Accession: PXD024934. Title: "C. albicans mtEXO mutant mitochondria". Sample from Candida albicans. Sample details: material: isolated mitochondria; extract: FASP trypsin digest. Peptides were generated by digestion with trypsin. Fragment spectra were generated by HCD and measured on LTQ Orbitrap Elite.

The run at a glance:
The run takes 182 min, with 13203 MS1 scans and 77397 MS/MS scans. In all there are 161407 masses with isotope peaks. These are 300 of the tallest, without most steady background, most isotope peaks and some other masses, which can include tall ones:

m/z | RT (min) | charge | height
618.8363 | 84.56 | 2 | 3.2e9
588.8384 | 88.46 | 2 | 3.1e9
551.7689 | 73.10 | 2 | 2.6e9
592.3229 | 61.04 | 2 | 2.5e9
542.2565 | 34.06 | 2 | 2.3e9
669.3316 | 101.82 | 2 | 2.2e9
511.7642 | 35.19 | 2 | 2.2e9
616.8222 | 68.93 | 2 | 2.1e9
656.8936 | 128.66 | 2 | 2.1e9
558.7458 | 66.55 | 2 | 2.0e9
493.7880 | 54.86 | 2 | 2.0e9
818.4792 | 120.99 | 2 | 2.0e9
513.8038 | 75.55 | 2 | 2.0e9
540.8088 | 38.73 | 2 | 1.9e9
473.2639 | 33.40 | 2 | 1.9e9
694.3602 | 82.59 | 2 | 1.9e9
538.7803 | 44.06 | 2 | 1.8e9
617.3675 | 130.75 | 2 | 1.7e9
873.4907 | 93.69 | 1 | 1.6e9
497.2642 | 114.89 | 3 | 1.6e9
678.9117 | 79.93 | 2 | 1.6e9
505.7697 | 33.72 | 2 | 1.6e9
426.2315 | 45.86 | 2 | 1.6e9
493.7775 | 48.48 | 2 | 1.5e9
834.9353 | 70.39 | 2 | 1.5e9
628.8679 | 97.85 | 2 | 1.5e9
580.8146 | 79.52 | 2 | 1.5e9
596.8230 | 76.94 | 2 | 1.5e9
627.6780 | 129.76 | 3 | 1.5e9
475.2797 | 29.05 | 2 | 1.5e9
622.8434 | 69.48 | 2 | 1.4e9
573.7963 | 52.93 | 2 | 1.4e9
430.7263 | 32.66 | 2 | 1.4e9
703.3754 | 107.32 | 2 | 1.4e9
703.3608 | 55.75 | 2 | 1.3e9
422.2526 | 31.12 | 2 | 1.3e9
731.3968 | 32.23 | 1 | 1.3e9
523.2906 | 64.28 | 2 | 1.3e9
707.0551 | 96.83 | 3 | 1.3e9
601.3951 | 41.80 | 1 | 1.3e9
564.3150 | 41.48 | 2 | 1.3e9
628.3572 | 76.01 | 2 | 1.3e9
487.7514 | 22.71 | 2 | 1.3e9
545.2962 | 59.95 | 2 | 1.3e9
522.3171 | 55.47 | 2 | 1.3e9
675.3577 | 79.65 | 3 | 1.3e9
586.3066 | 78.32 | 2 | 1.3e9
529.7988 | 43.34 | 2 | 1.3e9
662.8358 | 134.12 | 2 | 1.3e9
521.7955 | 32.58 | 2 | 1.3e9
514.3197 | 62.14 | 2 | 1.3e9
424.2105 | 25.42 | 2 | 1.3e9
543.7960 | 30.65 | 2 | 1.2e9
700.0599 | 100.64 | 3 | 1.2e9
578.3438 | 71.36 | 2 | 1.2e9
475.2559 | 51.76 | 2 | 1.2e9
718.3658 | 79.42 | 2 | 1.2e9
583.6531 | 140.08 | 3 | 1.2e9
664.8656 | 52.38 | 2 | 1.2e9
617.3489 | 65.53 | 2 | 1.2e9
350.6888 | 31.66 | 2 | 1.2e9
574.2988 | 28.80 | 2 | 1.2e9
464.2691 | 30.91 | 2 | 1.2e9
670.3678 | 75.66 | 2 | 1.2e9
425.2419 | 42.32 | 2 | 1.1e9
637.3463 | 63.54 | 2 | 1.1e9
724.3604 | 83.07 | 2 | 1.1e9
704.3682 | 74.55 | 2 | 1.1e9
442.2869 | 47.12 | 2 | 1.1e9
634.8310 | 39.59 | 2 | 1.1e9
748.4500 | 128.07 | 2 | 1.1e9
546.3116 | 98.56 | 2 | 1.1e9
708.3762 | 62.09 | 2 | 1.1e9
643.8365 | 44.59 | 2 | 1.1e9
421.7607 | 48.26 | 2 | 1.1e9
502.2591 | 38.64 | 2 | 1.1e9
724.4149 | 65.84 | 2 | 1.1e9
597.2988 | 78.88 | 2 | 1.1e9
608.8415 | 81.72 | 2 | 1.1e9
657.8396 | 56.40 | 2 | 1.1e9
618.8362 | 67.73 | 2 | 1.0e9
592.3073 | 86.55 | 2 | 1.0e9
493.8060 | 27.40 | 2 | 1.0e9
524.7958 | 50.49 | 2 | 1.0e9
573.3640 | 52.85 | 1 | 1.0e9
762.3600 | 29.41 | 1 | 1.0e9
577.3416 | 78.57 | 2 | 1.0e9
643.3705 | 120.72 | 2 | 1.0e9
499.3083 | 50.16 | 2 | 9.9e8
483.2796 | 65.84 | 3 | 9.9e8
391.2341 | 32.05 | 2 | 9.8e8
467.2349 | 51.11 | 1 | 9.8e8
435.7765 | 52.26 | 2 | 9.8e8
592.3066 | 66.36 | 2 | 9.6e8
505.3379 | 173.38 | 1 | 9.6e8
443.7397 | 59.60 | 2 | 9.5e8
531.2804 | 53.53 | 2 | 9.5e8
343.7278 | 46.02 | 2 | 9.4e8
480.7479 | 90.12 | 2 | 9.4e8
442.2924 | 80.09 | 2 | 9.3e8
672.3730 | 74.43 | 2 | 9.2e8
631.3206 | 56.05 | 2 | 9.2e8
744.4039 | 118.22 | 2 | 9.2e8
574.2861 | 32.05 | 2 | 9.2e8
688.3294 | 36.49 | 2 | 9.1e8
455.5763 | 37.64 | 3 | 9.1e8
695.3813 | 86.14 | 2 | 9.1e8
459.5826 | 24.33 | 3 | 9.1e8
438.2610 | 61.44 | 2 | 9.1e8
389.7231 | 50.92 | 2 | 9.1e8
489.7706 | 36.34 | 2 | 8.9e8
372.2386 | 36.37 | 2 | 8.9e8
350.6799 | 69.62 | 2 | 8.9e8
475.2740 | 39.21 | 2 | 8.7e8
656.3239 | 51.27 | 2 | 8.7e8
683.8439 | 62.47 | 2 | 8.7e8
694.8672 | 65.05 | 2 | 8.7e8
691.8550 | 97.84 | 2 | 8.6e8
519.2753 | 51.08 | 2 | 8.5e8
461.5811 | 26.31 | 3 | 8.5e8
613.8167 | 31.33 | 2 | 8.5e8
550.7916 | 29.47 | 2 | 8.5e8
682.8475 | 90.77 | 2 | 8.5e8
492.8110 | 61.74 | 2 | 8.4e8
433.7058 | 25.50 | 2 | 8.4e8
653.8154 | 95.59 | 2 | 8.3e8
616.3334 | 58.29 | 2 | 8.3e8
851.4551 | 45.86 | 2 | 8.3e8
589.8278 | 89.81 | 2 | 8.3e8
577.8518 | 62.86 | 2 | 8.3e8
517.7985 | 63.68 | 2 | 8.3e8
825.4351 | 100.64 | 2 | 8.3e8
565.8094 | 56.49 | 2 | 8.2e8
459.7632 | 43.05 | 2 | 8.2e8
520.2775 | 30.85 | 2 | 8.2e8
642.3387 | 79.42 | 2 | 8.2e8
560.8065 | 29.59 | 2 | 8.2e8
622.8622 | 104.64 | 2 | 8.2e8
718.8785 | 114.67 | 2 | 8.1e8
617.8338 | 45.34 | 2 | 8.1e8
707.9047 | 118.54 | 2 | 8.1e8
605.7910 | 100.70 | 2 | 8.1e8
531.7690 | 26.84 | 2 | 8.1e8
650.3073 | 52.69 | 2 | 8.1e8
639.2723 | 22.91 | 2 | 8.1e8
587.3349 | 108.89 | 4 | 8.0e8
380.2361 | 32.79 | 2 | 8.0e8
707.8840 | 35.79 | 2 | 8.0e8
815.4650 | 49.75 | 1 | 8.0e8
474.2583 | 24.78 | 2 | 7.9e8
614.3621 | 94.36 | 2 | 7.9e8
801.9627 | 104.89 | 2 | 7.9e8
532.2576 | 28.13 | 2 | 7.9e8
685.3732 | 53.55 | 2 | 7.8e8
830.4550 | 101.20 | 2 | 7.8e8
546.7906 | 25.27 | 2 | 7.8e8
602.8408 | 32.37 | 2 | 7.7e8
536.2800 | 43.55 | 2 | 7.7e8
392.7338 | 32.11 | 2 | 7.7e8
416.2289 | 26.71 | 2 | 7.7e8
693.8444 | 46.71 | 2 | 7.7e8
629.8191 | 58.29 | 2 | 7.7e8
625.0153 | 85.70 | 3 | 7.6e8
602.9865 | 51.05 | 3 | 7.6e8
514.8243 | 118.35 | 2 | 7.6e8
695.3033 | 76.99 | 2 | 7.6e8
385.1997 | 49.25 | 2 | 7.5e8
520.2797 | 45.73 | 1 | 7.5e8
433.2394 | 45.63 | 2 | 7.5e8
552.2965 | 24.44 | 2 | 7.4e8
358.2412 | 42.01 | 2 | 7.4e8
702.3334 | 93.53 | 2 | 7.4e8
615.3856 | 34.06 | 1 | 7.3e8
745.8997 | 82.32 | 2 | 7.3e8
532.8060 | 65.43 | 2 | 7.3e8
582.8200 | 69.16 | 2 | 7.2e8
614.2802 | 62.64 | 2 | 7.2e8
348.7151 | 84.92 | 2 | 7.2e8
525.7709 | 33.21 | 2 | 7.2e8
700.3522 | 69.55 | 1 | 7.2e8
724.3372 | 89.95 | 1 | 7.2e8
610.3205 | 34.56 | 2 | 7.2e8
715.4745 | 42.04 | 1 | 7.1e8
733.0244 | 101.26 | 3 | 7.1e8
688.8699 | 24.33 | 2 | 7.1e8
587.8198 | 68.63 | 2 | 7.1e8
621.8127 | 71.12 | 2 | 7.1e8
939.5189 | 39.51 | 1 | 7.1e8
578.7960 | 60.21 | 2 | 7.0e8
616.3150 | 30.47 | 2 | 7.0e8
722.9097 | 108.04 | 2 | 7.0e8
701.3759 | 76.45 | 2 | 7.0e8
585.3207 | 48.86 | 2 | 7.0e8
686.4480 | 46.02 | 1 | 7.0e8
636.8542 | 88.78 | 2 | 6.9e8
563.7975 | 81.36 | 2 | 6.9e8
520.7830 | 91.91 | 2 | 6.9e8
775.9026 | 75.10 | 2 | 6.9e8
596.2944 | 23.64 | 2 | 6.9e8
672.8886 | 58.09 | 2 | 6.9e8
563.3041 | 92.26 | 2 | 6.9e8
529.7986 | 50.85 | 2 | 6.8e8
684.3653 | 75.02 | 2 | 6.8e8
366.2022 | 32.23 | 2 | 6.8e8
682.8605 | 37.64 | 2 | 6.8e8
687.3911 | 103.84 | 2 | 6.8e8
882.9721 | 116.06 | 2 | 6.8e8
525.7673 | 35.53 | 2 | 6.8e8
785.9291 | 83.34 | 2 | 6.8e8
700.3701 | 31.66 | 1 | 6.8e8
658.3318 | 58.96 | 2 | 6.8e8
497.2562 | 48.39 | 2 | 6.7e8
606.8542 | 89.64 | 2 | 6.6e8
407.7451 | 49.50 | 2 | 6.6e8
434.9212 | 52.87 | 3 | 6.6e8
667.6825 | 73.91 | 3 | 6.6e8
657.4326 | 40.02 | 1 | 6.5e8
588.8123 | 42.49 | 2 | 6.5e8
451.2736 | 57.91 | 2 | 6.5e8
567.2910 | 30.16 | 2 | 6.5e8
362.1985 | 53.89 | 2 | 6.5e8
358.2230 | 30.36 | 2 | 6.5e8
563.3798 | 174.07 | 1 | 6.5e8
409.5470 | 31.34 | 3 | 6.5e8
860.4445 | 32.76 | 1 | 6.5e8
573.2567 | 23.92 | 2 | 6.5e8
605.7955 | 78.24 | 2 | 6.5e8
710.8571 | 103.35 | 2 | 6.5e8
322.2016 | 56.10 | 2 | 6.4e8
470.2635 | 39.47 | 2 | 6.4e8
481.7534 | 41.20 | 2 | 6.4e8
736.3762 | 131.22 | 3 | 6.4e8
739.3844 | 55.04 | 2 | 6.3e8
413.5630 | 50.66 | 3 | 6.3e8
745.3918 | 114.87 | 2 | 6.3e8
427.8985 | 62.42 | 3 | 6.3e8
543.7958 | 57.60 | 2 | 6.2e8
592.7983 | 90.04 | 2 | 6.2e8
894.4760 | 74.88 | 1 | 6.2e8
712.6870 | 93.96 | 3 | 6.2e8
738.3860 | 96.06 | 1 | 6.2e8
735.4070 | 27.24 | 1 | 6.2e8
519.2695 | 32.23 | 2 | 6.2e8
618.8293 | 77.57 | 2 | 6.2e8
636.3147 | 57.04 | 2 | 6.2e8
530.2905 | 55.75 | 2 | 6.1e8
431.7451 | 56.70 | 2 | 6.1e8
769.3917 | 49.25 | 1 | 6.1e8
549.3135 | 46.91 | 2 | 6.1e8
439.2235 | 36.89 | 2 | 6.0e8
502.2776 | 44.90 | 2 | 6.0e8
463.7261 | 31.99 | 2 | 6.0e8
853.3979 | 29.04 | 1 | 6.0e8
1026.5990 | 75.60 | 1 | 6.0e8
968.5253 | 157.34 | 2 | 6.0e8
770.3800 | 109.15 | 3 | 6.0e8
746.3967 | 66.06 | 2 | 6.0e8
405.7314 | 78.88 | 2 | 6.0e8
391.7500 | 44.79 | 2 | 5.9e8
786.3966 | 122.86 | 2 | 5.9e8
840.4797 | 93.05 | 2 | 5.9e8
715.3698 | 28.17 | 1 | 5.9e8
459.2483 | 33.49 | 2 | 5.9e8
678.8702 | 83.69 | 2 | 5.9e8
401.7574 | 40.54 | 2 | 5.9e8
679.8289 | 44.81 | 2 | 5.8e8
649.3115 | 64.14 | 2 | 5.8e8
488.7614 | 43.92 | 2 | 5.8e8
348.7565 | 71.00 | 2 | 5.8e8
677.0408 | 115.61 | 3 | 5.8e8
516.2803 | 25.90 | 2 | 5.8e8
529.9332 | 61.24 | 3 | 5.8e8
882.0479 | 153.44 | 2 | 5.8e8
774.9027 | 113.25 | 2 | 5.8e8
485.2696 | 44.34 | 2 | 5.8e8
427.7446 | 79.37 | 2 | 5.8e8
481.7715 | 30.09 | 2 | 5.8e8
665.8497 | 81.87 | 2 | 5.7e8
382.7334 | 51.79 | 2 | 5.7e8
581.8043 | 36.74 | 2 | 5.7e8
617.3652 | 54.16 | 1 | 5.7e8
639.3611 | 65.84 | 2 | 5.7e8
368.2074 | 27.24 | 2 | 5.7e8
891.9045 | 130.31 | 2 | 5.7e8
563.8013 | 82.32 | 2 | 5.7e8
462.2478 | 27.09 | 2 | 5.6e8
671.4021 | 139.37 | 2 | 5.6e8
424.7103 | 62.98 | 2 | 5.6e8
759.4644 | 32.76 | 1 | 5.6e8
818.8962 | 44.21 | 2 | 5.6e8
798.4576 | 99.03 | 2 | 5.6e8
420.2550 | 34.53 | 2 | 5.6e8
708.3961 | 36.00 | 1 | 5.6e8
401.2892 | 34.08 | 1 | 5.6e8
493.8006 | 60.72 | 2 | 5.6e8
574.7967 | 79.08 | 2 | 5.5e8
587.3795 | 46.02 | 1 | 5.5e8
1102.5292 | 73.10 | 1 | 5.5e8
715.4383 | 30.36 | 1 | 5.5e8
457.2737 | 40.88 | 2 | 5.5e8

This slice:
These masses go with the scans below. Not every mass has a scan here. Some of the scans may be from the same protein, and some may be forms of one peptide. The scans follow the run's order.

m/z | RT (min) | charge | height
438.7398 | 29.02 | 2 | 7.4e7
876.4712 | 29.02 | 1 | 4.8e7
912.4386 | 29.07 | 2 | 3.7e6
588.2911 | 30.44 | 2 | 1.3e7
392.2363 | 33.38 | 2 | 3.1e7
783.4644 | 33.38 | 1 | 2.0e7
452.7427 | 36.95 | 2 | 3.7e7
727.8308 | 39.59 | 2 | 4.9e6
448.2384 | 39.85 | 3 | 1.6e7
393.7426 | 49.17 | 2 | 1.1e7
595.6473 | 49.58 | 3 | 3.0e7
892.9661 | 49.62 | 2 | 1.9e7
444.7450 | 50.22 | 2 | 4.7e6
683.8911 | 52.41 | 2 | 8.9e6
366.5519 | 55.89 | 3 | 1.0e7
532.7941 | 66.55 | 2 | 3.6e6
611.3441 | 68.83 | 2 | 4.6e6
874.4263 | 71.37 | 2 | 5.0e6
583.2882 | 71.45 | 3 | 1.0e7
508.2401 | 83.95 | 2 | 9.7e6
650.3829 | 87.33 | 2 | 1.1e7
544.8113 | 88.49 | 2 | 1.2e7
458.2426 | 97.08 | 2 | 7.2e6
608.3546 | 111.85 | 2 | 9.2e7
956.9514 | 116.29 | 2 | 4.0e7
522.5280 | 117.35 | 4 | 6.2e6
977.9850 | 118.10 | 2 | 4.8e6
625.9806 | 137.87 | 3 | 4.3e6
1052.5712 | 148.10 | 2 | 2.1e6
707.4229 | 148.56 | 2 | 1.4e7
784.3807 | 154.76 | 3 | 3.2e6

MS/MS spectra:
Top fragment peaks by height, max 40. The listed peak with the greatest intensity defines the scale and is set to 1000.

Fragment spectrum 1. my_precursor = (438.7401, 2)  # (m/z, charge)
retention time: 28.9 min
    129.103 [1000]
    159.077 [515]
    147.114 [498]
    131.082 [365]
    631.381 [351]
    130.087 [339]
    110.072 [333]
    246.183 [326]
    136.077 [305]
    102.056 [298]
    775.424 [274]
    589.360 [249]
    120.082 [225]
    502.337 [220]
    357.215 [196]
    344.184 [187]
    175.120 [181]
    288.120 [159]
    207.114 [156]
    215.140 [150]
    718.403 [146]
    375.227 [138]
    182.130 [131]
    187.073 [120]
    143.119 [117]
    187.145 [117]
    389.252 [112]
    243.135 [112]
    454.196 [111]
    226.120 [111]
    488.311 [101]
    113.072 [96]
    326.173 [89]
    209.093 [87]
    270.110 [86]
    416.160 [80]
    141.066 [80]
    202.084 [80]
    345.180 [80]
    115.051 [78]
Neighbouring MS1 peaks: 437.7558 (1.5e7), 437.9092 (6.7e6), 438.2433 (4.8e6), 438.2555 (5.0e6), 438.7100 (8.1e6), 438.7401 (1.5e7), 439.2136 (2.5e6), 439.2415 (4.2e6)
Assigned peaks: 129.103: y1-H2O; 159.077: b2; 147.114: y1; 131.082: a2; 130.087: y1-NH3; 246.183: y2; 102.056: imm E; 775.424: y7; 589.360: y5; 357.215: y3-H2O; 344.184: ETI internal; 288.120: b3; 215.140: TI internal; 718.403: y6; 375.227: y3; 187.073: GE internal; 187.145: TI-CO internal; 243.135: IE internal; 488.311: y4; 326.173: ETI-H2O internal; 270.110: b3-H2O; 141.066: b2-H2O
Match: TGETIEVK (0.99)
Source protein: Succinate dehydrogenase assembly factor 2, mitochondrial (CAALFM_C108690WA, A0A1D8PEE2)

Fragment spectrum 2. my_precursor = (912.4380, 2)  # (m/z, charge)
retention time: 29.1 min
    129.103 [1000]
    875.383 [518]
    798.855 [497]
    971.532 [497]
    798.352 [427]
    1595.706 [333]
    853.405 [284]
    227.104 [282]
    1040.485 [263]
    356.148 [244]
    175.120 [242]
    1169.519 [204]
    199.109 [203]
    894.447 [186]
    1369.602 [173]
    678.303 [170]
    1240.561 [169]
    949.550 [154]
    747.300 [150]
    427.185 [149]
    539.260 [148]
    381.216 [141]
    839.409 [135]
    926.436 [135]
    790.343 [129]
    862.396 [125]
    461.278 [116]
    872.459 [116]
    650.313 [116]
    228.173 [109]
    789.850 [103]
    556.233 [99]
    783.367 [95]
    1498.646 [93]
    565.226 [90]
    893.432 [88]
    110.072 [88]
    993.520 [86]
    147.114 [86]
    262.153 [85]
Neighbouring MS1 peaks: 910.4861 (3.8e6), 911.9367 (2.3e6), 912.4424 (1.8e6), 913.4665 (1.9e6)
Assigned peaks: 798.855: y14 2+ 13C; 798.352: y14 2+; 1595.706: y14; 853.405: y15-H2O 2+; 1040.485: y9; 356.148: PEE internal; 175.120: y1; 1169.519: y10; 1369.602: y12; 1240.561: y11; 427.185: PEEA internal; 539.260: y4; 839.409: y7; 926.436: y8; 862.396: y15 2+; 228.173: b2; 789.850: y14-NH3 2+; 1498.646: y13; 262.153: y2
Match: VKPEEAENSSNVNYSR at M+1 (0.99)
Source protein: Activator of stress genes protein 1 (ASG1, Q59LV8)

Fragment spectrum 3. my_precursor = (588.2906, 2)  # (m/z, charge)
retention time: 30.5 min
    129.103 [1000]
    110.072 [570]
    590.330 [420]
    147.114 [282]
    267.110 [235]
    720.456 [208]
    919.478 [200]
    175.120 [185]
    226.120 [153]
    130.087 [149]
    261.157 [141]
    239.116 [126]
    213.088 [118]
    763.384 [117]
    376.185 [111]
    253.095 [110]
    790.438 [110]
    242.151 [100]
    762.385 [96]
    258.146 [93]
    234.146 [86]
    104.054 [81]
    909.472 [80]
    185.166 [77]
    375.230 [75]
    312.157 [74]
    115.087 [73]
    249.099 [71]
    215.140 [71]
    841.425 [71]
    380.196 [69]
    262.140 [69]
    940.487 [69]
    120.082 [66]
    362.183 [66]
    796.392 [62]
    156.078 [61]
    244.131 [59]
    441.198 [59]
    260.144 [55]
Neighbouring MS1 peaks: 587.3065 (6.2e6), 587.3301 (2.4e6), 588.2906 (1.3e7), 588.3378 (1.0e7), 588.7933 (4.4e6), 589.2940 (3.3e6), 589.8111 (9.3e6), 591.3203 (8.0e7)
Assigned peaks: 129.103: y1-H2O; 110.072: imm H; 147.114: y1; 267.110: b2; 130.087: y1-NH3; 239.116: a2; 909.472: y8; 249.099: b2-H2O; 380.196: b3; 262.140: y2; 120.082: imm F; 362.183: b3-H2O; 796.392: y7; 244.131: y2-H2O
Match: HEIFQTSADK (0.90)
Source protein: Fatty acid synthase subunit beta (FAS1, P34731)

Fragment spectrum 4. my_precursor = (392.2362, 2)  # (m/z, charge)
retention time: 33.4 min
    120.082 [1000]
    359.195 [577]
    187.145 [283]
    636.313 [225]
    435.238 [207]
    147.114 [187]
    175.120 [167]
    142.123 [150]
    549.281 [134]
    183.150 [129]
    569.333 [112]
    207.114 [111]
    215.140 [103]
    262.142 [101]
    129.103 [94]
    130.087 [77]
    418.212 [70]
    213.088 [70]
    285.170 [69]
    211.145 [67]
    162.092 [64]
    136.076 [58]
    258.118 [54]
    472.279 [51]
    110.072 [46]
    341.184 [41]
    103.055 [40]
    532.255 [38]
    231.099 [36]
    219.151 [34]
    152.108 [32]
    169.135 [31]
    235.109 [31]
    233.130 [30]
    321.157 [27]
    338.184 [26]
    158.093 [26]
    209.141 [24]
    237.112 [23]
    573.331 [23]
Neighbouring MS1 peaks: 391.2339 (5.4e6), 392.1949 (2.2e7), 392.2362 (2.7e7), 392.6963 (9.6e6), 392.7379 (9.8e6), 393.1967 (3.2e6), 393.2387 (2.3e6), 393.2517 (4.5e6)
Assigned peaks: 359.195: y3; 187.145: a2; 147.114: y1; 569.333: y5; 215.140: b2; 262.142: y2; 129.103: y1-H2O; 130.087: y1-NH3; 285.170: y5 2+; 472.279: y4; 341.184: y3-H2O
Match: ITPLPDK (0.99)
Source protein: Succinate dehydrogenase assembly factor 2, mitochondrial (CAALFM_C108690WA, A0A1D8PEE2)

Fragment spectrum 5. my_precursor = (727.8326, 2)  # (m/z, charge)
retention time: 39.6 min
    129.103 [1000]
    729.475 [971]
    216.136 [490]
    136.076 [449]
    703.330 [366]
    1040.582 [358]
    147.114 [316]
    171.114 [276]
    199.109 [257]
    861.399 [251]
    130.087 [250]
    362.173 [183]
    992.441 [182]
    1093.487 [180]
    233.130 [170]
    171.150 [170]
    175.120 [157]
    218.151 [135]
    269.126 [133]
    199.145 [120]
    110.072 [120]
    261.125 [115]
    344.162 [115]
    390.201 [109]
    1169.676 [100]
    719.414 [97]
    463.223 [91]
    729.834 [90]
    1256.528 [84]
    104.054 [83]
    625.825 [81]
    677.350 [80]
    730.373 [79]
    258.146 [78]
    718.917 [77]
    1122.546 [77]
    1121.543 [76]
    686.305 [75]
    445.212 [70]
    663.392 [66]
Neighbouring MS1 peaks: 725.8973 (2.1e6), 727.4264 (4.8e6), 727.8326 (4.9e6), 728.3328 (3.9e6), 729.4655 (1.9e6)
Assigned peaks: 129.103: y1-H2O; 136.076: imm Y; 703.330: y6; 147.114: y1; 171.114: a2; 199.109: b2; 861.399: y8; 130.087: y1-NH3; 362.173: b3; 992.441: y9; 1093.487: y10; 233.130: PY-CO internal; 261.125: PY internal; 344.162: b3-H2O; 390.201: y3; 463.223: b4; 104.054: imm M; 258.146: y2-H2O; 686.305: y6-NH3; 445.212: b4-H2O
Match: TPYTMGTPSENEK (0.99)
Source protein: Activator of stress genes protein 1 (ASG1, Q59LV8)

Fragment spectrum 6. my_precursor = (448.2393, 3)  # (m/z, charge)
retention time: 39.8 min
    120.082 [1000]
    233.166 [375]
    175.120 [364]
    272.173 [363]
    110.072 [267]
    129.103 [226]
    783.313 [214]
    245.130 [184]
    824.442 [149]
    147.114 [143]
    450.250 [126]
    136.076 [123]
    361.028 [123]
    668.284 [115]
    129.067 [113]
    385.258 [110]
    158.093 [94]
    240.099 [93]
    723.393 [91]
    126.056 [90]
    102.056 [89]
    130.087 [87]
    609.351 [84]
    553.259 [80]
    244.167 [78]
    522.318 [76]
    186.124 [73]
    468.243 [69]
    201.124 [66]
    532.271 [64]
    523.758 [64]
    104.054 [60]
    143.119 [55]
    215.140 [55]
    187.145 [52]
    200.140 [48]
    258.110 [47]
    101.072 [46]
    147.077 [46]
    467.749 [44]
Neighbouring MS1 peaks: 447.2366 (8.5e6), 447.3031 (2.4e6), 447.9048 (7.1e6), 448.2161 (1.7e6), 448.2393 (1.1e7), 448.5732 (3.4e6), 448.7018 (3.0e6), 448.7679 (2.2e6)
Assigned peaks: 120.082: imm F; 233.166: a2; 175.120: y1; 272.173: y2; 110.072: imm H; 824.442: y7; 385.258: y3; 158.093: y1-NH3; 240.099: EQ-H2O internal; 723.393: y6; 102.056: imm E; 609.351: y5; 522.318: y4; 468.243: y8-NH3 2+; 532.271: y9-H2O 2+; 258.110: EQ internal; 101.072: imm Q; 467.749: y8-H2O 2+
Match: FIEQTNSHLPR at M+1 (0.99)
Source protein: Fatty acid synthase subunit beta (FAS1, P34731)

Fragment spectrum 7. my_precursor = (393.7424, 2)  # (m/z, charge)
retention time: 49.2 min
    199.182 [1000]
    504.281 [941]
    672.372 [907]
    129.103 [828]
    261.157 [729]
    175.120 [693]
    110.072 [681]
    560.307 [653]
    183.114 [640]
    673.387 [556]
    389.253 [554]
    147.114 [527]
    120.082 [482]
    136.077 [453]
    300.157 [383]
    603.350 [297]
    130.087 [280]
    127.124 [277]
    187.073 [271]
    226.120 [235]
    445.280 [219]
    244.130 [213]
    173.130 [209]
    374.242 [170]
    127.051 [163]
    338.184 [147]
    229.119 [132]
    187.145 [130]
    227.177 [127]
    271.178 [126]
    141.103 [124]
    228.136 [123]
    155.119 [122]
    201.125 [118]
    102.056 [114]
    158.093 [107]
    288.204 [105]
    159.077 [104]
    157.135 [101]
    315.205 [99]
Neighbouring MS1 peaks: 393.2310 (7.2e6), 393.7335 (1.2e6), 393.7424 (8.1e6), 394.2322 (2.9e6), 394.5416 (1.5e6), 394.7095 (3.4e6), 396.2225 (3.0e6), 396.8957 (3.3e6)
Assigned peaks: 199.182: a2; 129.103: y1-H2O; 261.157: y2; 560.307: y5; 673.387: y6; 147.114: y1; 300.157: LDA internal; 130.087: y1-NH3; 445.280: y4; 244.130: y2-NH3; 374.242: y3; 227.177: b2
Match: LLDALNK (0.99)
Source protein: Fatty acid synthase subunit beta (FAS1, P34731)

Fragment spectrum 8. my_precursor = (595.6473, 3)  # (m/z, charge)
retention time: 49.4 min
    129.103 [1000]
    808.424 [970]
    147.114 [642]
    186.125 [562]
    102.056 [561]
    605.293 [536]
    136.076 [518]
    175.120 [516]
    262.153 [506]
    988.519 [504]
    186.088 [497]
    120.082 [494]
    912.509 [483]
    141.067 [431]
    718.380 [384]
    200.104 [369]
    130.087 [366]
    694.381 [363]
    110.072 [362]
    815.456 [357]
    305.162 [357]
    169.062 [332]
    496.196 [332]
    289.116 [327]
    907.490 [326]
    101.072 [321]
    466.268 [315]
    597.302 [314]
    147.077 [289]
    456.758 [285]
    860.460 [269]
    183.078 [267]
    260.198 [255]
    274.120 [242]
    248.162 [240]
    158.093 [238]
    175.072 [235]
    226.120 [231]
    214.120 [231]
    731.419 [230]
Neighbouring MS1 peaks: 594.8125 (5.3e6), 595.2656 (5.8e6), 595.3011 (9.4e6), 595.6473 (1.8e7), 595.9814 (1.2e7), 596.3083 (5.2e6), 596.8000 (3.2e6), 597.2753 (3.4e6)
Assigned peaks: 129.103: y1-H2O; 147.114: y1; 102.056: imm E; 136.076: imm Y; 186.088: b2; 912.509: y8; 130.087: y1-NH3; 815.456: y7; 169.062: b2-NH3; 101.072: imm Q; 456.758: y8 2+; 260.198: y2; 158.093: a2
Match: ANYGKPQNPPIDTEIK (0.90)
Source protein: Succinate dehydrogenase assembly factor 2, mitochondrial (CAALFM_C108690WA, A0A1D8PEE2)

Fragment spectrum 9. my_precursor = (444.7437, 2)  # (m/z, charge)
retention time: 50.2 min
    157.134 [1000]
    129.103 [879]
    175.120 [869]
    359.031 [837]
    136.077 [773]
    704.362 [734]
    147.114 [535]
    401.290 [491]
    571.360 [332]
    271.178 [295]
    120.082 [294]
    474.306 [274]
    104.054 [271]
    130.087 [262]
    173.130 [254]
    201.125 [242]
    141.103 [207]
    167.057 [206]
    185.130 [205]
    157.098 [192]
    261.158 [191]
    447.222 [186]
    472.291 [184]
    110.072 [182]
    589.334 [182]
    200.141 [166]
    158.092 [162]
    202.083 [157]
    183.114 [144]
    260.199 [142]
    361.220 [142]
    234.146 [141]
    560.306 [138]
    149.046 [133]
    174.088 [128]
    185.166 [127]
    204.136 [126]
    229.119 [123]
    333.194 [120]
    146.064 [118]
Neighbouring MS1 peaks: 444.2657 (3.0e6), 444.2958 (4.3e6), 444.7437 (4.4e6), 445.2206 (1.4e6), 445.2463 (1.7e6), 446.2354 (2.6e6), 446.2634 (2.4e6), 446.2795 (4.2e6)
Assigned peaks: 157.134: a2; 175.120: y1; 704.362: y6; 474.306: y4; 185.130: b2; 589.334: y5; 158.092: y1-NH3; 361.220: y3
Match: AIDDIVSR (0.99)
Source protein: Fatty acid synthase subunit beta (FAS1, P34731)

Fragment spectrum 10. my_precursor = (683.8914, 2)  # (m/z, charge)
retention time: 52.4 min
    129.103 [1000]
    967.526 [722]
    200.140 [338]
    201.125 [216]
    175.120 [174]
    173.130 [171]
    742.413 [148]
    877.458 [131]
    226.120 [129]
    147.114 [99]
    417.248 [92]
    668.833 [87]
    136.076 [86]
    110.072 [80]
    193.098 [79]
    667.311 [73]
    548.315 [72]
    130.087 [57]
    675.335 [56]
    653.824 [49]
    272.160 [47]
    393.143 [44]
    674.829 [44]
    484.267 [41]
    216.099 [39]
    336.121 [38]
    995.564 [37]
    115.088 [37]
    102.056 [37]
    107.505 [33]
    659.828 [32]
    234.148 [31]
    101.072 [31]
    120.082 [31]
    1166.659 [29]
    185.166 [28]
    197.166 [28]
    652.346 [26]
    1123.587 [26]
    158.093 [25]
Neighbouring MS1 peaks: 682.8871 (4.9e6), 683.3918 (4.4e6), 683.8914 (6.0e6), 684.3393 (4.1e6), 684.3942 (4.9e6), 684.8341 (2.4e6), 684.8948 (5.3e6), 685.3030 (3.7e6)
Assigned peaks: 967.526: y8; 201.125: b2; 175.120: y1; 173.130: a2; 742.413: y6; 417.248: y3; 548.315: y9 2+; 272.160: b3; 484.267: y8 2+; 102.056: imm E; 101.072: imm Q; 1166.659: y10; 158.093: y1-NH3
Match: SLAKPQPIDLER (0.99)
Source protein: Fatty acid synthase subunit beta (FAS1, P34731)

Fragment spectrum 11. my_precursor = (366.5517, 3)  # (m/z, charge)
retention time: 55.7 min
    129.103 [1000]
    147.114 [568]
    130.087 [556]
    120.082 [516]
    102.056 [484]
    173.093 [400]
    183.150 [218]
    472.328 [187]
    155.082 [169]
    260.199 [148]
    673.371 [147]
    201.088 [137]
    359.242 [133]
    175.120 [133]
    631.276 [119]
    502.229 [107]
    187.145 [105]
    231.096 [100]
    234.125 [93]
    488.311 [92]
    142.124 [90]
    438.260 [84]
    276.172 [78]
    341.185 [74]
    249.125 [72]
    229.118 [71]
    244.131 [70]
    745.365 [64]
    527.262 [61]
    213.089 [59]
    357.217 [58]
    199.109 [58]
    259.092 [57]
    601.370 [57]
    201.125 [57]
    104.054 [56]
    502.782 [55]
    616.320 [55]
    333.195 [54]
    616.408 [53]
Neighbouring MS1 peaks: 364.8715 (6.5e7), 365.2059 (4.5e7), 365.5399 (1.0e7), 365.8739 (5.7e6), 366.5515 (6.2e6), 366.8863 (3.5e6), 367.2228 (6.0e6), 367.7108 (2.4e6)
Assigned peaks: 129.103: y1-H2O; 147.114: y1; 130.087: y1-NH3; 673.371: y5; 187.145: a2; 341.185: PDK internal; 527.262: PDKW internal; 333.195: y2
Match: ITPLPDKWK (0.70)
Source protein: Succinate dehydrogenase assembly factor 2, mitochondrial (CAALFM_C108690WA, A0A1D8PEE2), if the peptide is right

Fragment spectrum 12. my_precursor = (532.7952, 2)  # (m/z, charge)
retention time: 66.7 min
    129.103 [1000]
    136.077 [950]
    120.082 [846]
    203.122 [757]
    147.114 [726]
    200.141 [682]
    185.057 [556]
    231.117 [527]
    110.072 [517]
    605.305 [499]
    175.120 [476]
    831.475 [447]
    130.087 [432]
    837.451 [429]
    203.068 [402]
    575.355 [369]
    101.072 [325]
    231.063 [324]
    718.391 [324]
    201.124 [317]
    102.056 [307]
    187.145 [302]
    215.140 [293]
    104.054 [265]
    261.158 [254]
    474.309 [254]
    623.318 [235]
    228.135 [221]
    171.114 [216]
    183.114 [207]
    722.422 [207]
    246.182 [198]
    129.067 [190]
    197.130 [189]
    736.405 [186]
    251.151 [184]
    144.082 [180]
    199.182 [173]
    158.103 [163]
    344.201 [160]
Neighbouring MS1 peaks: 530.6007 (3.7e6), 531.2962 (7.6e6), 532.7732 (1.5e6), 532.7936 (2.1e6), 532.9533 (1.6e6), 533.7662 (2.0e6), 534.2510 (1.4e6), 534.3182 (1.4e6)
Assigned peaks: 129.103: y1-H2O; 120.082: imm F; 147.114: y1; 200.141: a2; 605.305: y5-H2O; 130.087: y1-NH3; 837.451: y7; 101.072: imm Q; 718.391: y6-H2O; 623.318: y5; 228.135: b2; 736.405: y6
Match: NLTLFQNSK (0.80)
Source protein: Activator of stress genes protein 1 (ASG1, Q59LV8), if the peptide is right

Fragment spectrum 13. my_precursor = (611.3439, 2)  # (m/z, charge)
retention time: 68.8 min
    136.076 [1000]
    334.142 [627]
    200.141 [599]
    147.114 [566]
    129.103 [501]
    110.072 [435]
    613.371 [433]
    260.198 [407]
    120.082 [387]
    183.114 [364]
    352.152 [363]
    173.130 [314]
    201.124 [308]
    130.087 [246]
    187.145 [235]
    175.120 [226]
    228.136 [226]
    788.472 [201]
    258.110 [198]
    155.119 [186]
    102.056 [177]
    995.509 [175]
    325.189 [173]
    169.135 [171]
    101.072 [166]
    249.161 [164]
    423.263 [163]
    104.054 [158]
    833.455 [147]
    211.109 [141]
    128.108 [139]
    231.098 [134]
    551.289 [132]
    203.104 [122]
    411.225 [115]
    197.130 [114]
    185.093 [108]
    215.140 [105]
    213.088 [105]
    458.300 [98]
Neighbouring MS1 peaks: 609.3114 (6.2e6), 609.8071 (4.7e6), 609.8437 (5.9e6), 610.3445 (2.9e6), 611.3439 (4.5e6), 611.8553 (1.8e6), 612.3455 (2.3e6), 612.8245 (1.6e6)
Assigned peaks: 147.114: y1; 129.103: y1-H2O; 120.082: imm F; 183.114: b2-H2O; 173.130: a2; 201.124: b2; 130.087: y1-NH3; 788.472: y7; 102.056: imm E; 325.189: PVQ internal; 101.072: imm Q
Match: VTETPVQVAFK at M+3 (0.30)
Source protein: Fatty acid synthase subunit beta (FAS1, P34731), if the peptide is right

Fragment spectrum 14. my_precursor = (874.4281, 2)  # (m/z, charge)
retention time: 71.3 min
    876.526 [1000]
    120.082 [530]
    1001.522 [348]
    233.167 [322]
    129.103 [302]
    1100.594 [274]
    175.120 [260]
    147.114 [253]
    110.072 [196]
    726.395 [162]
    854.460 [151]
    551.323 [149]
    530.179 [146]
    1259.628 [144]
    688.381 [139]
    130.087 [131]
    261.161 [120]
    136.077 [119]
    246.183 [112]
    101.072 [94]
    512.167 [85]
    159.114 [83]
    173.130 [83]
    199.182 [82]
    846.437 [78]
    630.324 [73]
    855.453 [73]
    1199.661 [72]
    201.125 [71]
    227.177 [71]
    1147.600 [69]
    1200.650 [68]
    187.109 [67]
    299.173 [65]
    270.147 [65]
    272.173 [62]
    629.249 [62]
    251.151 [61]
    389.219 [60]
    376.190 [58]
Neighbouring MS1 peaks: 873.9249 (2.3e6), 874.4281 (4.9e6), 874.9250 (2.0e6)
Assigned peaks: 120.082: imm F; 233.167: a2; 129.103: y1-H2O; 147.114: y1; 110.072: imm H; 551.323: y5; 688.381: y6; 130.087: y1-NH3; 261.161: b2; 246.183: y2; 376.190: b3
Match: FLDNNNDNIHSFAVK (0.90)
Source protein: Fatty acid synthase subunit beta (FAS1, P34731)

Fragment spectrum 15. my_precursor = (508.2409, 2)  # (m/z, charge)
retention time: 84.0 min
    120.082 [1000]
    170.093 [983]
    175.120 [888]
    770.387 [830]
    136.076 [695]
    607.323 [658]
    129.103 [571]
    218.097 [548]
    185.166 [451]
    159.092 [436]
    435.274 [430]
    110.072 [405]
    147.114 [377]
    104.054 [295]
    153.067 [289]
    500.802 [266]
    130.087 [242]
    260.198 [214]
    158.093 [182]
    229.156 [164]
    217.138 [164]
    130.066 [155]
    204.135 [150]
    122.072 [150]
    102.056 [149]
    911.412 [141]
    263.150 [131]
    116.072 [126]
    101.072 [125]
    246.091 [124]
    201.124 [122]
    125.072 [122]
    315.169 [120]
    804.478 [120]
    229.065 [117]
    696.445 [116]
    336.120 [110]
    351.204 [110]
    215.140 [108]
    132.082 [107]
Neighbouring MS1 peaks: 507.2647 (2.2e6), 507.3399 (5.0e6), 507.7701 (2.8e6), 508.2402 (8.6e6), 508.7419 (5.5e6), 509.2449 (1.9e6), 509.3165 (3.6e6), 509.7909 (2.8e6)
Assigned peaks: 120.082: imm F; 175.120: y1; 770.387: y6; 136.076: imm Y; 607.323: y5; 218.097: a2; 435.274: y3; 104.054: imm M; 158.093: y1-NH3; 246.091: b2; 229.065: b2-NH3; 336.120: YGD internal
Match: NMYGDFLR (0.99)
Source protein: Fatty acid synthase subunit beta (FAS1, P34731)

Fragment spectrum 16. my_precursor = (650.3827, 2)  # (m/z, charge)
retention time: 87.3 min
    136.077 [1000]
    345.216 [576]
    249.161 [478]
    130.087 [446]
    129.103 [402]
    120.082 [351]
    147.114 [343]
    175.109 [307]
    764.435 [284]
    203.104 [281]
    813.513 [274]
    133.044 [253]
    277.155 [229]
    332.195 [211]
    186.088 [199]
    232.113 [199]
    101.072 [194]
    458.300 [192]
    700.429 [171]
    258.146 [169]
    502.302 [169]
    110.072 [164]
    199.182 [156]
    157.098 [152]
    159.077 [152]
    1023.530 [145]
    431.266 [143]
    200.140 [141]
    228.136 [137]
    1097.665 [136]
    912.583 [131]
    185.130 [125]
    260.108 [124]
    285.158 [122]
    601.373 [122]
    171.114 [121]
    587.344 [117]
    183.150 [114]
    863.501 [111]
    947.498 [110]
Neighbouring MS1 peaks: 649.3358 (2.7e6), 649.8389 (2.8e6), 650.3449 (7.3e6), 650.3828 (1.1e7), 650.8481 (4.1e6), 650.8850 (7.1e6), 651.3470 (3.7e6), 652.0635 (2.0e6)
Assigned peaks: 345.216: y3; 130.087: y1-NH3; 129.103: y1-H2O; 147.114: y1; 175.109: a2; 203.104: b2; 813.513: y7; 101.072: imm Q; 458.300: y4; 700.429: y6; 1097.665: y10; 912.583: y8; 285.158: GQV internal; 587.344: y5
Match: TTGQVLLELPTK (0.99)
Source protein: Fatty acid synthase subunit beta (FAS1, P34731)
Looks chimeric with: LYC[+57.0215]VYVAVGQK [z=2] - 277.155: b2; 332.195: y3; 431.266: y4; 502.302: y5; 601.373: y6; 764.435: y7; 863.501: y8; 1023.530: y9

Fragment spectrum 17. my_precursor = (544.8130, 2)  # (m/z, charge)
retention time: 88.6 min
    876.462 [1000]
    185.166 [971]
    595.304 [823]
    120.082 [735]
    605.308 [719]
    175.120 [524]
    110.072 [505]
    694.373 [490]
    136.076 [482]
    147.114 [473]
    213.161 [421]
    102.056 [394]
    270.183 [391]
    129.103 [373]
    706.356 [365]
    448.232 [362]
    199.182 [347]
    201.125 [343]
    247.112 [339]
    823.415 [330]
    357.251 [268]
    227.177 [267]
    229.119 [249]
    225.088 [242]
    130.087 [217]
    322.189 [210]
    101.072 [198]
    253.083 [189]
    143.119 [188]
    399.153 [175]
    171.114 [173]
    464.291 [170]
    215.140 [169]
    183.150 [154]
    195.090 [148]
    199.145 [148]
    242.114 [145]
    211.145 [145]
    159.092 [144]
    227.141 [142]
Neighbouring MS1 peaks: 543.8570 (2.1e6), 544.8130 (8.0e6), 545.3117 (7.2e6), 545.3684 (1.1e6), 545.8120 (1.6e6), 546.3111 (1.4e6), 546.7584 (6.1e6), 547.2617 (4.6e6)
Assigned peaks: 876.462: y8; 185.166: a2; 120.082: imm F; 605.308: y5; 175.120: y1; 213.161: b2; 102.056: imm E; 270.183: b3; 706.356: y6; 322.189: y2
Match: VLGLTPGEFR (0.99)
Source protein: Fatty acid synthase subunit beta (FAS1, P34731)

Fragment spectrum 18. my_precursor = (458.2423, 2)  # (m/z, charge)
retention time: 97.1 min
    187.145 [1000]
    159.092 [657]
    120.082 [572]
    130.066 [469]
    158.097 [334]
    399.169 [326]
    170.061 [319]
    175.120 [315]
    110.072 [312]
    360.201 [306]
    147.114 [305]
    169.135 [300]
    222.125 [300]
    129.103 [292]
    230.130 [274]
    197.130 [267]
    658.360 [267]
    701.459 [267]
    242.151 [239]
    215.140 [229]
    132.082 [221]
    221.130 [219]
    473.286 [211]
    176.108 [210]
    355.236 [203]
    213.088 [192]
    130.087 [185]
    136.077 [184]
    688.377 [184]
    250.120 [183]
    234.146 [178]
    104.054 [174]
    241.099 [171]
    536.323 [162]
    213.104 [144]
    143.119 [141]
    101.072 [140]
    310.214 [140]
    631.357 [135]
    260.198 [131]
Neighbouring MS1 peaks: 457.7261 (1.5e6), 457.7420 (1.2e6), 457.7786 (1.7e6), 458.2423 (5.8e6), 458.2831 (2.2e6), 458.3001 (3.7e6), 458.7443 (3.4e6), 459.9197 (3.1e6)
Assigned peaks: 159.092: imm W; 147.114: y1; 129.103: y1-H2O; 230.130: a2; 658.360: y5; 130.087: y1-NH3; 260.198: y2
Match: WAPDWLK (0.98)
Source protein: Fatty acid synthase subunit beta (FAS1, P34731)

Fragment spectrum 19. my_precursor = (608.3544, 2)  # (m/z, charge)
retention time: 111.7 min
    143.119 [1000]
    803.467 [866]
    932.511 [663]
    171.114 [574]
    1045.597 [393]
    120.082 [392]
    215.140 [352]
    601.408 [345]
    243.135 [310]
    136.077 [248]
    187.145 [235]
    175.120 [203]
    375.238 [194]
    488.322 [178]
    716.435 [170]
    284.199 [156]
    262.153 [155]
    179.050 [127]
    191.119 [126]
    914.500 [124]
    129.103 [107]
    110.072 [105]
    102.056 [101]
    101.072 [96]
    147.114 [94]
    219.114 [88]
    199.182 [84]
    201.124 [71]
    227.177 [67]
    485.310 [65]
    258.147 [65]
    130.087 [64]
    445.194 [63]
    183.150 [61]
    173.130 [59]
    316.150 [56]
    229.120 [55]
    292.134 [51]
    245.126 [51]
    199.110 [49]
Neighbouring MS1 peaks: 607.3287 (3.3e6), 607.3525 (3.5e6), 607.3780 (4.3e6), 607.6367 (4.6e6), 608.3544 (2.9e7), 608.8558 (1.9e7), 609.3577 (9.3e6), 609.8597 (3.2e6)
Assigned peaks: 143.119: a2; 803.467: y7; 932.511: y8; 171.114: b2; 1045.597: y9; 215.140: LE-CO internal; 601.408: y5; 243.135: LE internal; 175.120: y1; 375.238: y3; 488.322: y4; 716.435: y6; 284.199: b3; 262.153: y2; 914.500: y8-H2O; 102.056: imm E; 199.182: IL-CO internal; 201.124: LS internal; 227.177: IL internal; 445.194: LESD internal; 173.130: LS-CO internal; 316.150: SDL internal; 229.120: DL internal; 245.126: y2-NH3
Match: GILESDLLLSR (0.99)
Source protein: Succinate dehydrogenase assembly factor 2, mitochondrial (CAALFM_C108690WA, A0A1D8PEE2)

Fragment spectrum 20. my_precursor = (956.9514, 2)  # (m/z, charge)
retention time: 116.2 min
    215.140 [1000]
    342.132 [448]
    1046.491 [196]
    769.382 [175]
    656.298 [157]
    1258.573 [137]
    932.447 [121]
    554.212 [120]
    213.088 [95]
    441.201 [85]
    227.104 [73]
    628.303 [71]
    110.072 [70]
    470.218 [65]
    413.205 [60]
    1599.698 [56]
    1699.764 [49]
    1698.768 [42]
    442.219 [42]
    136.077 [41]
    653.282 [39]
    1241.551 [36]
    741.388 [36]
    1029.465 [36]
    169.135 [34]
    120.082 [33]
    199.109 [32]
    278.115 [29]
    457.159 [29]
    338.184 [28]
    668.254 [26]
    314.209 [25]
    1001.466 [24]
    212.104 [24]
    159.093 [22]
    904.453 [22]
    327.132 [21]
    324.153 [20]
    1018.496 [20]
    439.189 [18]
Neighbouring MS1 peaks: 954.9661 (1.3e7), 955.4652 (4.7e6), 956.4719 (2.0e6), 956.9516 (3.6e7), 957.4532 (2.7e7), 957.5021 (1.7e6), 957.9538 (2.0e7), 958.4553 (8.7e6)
Assigned peaks: -
Match: unknown

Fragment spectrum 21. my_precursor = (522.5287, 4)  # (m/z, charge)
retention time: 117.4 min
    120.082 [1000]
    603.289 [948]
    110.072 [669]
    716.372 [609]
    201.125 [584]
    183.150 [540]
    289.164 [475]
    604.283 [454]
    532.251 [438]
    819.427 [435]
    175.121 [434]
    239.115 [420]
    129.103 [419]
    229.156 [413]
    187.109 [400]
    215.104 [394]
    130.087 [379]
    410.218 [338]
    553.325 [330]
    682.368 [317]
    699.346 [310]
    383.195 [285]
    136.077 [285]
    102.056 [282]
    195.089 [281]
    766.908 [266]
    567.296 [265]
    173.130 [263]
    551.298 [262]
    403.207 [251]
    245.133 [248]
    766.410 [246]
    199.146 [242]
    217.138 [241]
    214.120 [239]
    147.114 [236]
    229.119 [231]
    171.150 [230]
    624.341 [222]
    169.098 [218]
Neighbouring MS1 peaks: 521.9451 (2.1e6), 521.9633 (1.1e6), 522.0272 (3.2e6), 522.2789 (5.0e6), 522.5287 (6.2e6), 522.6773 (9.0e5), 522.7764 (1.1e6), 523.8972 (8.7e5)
Assigned peaks: 110.072: imm H; 819.427: y7; 175.121: y1; 187.109: a2; 215.104: b2; 410.218: y7 2+; 553.325: y5; 682.368: y6; 383.195: PIGD internal; 102.056: imm E; 766.908: y14 2+ 13C; 567.296: y10 2+; 766.410: y14 2+; 624.341: y17 3+
Match: VDEPIGDILNSIHEGHIAR at M+2 (0.90)
Source protein: Fatty acid synthase subunit beta (FAS1, P34731)

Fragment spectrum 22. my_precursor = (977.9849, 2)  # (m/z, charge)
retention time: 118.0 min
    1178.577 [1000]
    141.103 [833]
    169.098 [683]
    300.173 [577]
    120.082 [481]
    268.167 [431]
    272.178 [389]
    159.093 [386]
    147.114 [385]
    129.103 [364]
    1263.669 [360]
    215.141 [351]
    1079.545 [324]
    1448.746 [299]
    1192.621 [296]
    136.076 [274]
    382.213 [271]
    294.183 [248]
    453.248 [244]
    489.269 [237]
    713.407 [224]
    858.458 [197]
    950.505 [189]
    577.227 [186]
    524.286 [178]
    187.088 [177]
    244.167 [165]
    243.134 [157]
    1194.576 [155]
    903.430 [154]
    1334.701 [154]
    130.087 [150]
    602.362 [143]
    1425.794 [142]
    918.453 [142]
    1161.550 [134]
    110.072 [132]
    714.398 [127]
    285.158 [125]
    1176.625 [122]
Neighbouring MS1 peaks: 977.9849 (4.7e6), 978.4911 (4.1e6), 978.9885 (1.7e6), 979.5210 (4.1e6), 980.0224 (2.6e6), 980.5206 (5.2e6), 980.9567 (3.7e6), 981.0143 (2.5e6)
Assigned peaks: 1178.577: y10; 300.173: b2; 120.082: imm F; 272.178: a2; 159.093: imm W; 147.114: y1; 129.103: y1-H2O; 136.076: imm Y; 489.269: y4; 577.227: PYSND internal; 130.087: y1-NH3; 918.453: y8; 1161.550: y10-NH3
Match: LWFGSSVPYSNDINVEK (0.90)
Source protein: Fatty acid synthase subunit beta (FAS1, P34731)

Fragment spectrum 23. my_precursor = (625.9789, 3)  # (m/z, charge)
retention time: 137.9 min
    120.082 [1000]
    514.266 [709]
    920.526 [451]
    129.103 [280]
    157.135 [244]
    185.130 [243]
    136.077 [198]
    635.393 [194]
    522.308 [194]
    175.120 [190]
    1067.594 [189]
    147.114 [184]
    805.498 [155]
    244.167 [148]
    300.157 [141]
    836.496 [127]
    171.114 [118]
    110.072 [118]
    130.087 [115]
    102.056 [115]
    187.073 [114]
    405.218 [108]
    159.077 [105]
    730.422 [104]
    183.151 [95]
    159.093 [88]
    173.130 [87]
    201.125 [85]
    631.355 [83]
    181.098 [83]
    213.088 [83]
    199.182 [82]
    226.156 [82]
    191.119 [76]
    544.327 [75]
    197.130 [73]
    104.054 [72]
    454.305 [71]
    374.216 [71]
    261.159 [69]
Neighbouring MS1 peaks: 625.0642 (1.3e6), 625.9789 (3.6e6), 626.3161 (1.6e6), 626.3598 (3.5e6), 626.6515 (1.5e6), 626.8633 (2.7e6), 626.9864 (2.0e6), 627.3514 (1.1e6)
Assigned peaks: -
Match: no confident match

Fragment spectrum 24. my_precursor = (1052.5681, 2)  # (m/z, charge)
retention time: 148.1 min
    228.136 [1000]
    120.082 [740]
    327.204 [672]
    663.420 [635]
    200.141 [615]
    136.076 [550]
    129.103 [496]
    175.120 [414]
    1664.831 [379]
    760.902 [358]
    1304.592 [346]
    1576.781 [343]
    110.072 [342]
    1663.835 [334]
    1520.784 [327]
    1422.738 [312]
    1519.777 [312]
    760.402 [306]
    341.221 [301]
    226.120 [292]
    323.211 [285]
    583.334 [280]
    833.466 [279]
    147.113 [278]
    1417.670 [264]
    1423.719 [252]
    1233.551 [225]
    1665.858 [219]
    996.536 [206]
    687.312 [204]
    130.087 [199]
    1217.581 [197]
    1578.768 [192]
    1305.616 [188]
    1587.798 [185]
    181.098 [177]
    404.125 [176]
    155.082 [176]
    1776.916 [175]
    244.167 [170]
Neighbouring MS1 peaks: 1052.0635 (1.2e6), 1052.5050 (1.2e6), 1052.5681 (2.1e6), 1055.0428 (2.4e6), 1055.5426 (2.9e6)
Assigned peaks: 228.136: b2; 120.082: imm F; 327.204: b3; 200.141: a2; 136.076: imm Y; 175.120: y1; 1664.831: y15 13C; 760.902: y13 2+ 13C; 1576.781: y14; 1663.835: y15; 1520.784: y13 13C; 1422.738: y12; 1519.777: y13; 760.402: y13 2+; 341.221: LNL internal; 833.466: y7; 996.536: y8; 155.082: GP internal; 1776.916: y16
Match: NLVLSGPPESLYGFNLNLR at M+1 (0.99)
Source protein: Fatty acid synthase subunit beta (FAS1, P34731)

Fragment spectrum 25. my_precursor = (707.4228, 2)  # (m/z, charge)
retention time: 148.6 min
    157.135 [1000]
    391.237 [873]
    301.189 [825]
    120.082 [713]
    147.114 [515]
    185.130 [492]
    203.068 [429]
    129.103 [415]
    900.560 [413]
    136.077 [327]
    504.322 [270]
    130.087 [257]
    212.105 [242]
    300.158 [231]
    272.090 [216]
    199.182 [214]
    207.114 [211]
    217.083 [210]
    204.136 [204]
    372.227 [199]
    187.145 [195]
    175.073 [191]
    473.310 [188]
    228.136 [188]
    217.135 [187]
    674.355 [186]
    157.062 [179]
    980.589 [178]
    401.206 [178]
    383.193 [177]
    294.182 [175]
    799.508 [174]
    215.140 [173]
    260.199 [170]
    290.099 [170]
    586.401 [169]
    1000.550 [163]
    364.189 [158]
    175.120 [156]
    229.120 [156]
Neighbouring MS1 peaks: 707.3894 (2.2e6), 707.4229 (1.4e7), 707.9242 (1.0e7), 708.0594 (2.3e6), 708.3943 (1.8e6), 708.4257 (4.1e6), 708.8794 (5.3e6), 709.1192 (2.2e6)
Assigned peaks: 157.135: a2; 147.114: y1; 185.130: b2; 129.103: y1-H2O; 900.560: y8; 130.087: y1-NH3; 300.158: b3; 473.310: y4; 401.206: b4; 383.193: b4-H2O; 799.508: y7; 260.199: y2; 586.401: y5
Match: ALDTLTNVLNVLK (0.99)
Source protein: Fatty acid synthase subunit beta (FAS1, P34731)

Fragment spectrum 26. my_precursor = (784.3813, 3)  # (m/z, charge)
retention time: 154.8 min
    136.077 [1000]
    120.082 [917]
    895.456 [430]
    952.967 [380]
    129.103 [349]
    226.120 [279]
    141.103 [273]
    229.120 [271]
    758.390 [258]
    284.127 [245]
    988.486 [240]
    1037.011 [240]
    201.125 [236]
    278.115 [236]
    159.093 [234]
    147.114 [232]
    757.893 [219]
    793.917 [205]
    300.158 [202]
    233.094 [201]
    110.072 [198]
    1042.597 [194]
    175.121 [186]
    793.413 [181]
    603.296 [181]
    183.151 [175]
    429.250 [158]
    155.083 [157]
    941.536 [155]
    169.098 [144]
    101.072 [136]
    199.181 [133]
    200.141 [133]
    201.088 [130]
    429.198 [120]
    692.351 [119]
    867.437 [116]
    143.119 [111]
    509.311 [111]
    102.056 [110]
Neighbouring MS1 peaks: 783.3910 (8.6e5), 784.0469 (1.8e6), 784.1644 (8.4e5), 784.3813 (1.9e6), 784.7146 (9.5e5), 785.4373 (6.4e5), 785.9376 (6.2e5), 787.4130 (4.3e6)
Assigned peaks: 136.077: imm Y; 120.082: imm F; 895.456: y15 2+; 952.967: y16 2+; 141.103: PA-CO internal; 758.390: y12 2+ 13C; 284.127: PAD internal; 988.486: y17 2+; 1037.011: y18 2+; 278.115: b2; 757.893: y12 2+; 793.917: y13 2+ 13C; 175.121: y1; 793.413: y13 2+; 429.250: FAPI internal; 169.098: PA internal; 102.056: imm E
Match: YNPADGFAPILEIMEDRNER at M+1 (0.90)
Source protein: Fatty acid synthase subunit beta (FAS1, P34731)

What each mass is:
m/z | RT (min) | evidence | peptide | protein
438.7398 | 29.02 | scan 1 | TGETIEVK | Succinate dehydrogenase assembly factor 2, mitochondrial (A0A1D8PEE2)
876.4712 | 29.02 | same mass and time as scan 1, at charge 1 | TGETIEVK | Succinate dehydrogenase assembly factor 2, mitochondrial (A0A1D8PEE2)
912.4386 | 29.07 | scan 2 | VKPEEAENSSNVNYSR at M+1 | ASG1
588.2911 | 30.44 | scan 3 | HEIFQTSADK | FAS1
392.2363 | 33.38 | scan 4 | ITPLPDK | Succinate dehydrogenase assembly factor 2, mitochondrial (A0A1D8PEE2)
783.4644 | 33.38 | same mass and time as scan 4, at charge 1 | ITPLPDK | Succinate dehydrogenase assembly factor 2, mitochondrial (A0A1D8PEE2)
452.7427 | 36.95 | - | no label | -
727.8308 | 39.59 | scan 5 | TPYTMGTPSENEK | ASG1
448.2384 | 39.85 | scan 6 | FIEQTNSHLPR at M+1 | FAS1
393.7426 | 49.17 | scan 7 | LLDALNK | FAS1
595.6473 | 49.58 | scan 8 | ANYGKPQNPPIDTEIK | Succinate dehydrogenase assembly factor 2, mitochondrial (A0A1D8PEE2)
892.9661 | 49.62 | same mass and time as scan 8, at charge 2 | ANYGKPQNPPIDTEIK | Succinate dehydrogenase assembly factor 2, mitochondrial (A0A1D8PEE2)
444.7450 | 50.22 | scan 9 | AIDDIVSR | FAS1
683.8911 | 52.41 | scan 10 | SLAKPQPIDLER | FAS1
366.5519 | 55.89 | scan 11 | ITPLPDKWK (uncertain) | Succinate dehydrogenase assembly factor 2, mitochondrial (A0A1D8PEE2), if the peptide is right
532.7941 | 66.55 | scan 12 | NLTLFQNSK (uncertain) | ASG1, if the peptide is right
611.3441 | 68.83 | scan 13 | VTETPVQVAFK at M+3 (only a guess) | FAS1, if the peptide is right
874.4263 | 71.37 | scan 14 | FLDNNNDNIHSFAVK | FAS1
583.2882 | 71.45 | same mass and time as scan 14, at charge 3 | FLDNNNDNIHSFAVK | FAS1
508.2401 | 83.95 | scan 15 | NMYGDFLR | FAS1
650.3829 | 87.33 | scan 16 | TTGQVLLELPTK | FAS1
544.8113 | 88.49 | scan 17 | VLGLTPGEFR | FAS1
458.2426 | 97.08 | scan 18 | WAPDWLK | FAS1
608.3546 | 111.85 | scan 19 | GILESDLLLSR | Succinate dehydrogenase assembly factor 2, mitochondrial (A0A1D8PEE2)
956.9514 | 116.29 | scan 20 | no label | -
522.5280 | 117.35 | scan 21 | VDEPIGDILNSIHEGHIAR at M+2 | FAS1
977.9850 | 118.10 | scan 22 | LWFGSSVPYSNDINVEK | FAS1
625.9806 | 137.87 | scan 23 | no label | -
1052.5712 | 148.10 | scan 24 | NLVLSGPPESLYGFNLNLR at M+1 | FAS1
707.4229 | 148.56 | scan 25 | ALDTLTNVLNVLK | FAS1
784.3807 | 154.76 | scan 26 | YNPADGFAPILEIMEDRNER at M+1 | FAS1

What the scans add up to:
- Scans 1, 4, 8 and 19: 4 peptides of Succinate dehydrogenase assembly factor 2, mitochondrial (CAALFM_C108690WA, A0A1D8PEE2). These scans cover residues 22-37, 46-53, 65-75 and 113-119 of its 155 residues. Scan 11 may belong here too.
- Scans 2 and 5: 2 peptides of Activator of stress genes protein 1 (ASG1, Q59LV8). These scans cover residues 369-381 and 550-565 of its 990 residues. Scan 12 may belong here too.
- Scans 3, 6, 7, 9, 10, 14, 15, 16, 17, 18, 21, 22, 24, 25 and 26: 15 peptides of Fatty acid synthase subunit beta (FAS1, P34731). These scans cover residues 86-100, 242-251, 339-349, 363-381, 531-540, 544-550, 620-627, 867-873, 932-939, 1054-1072, 1226-1245, 1253-1269, 1468-1479, 1894-1906 and 1939-1950 of its 2037 residues. Scan 13 may belong here too.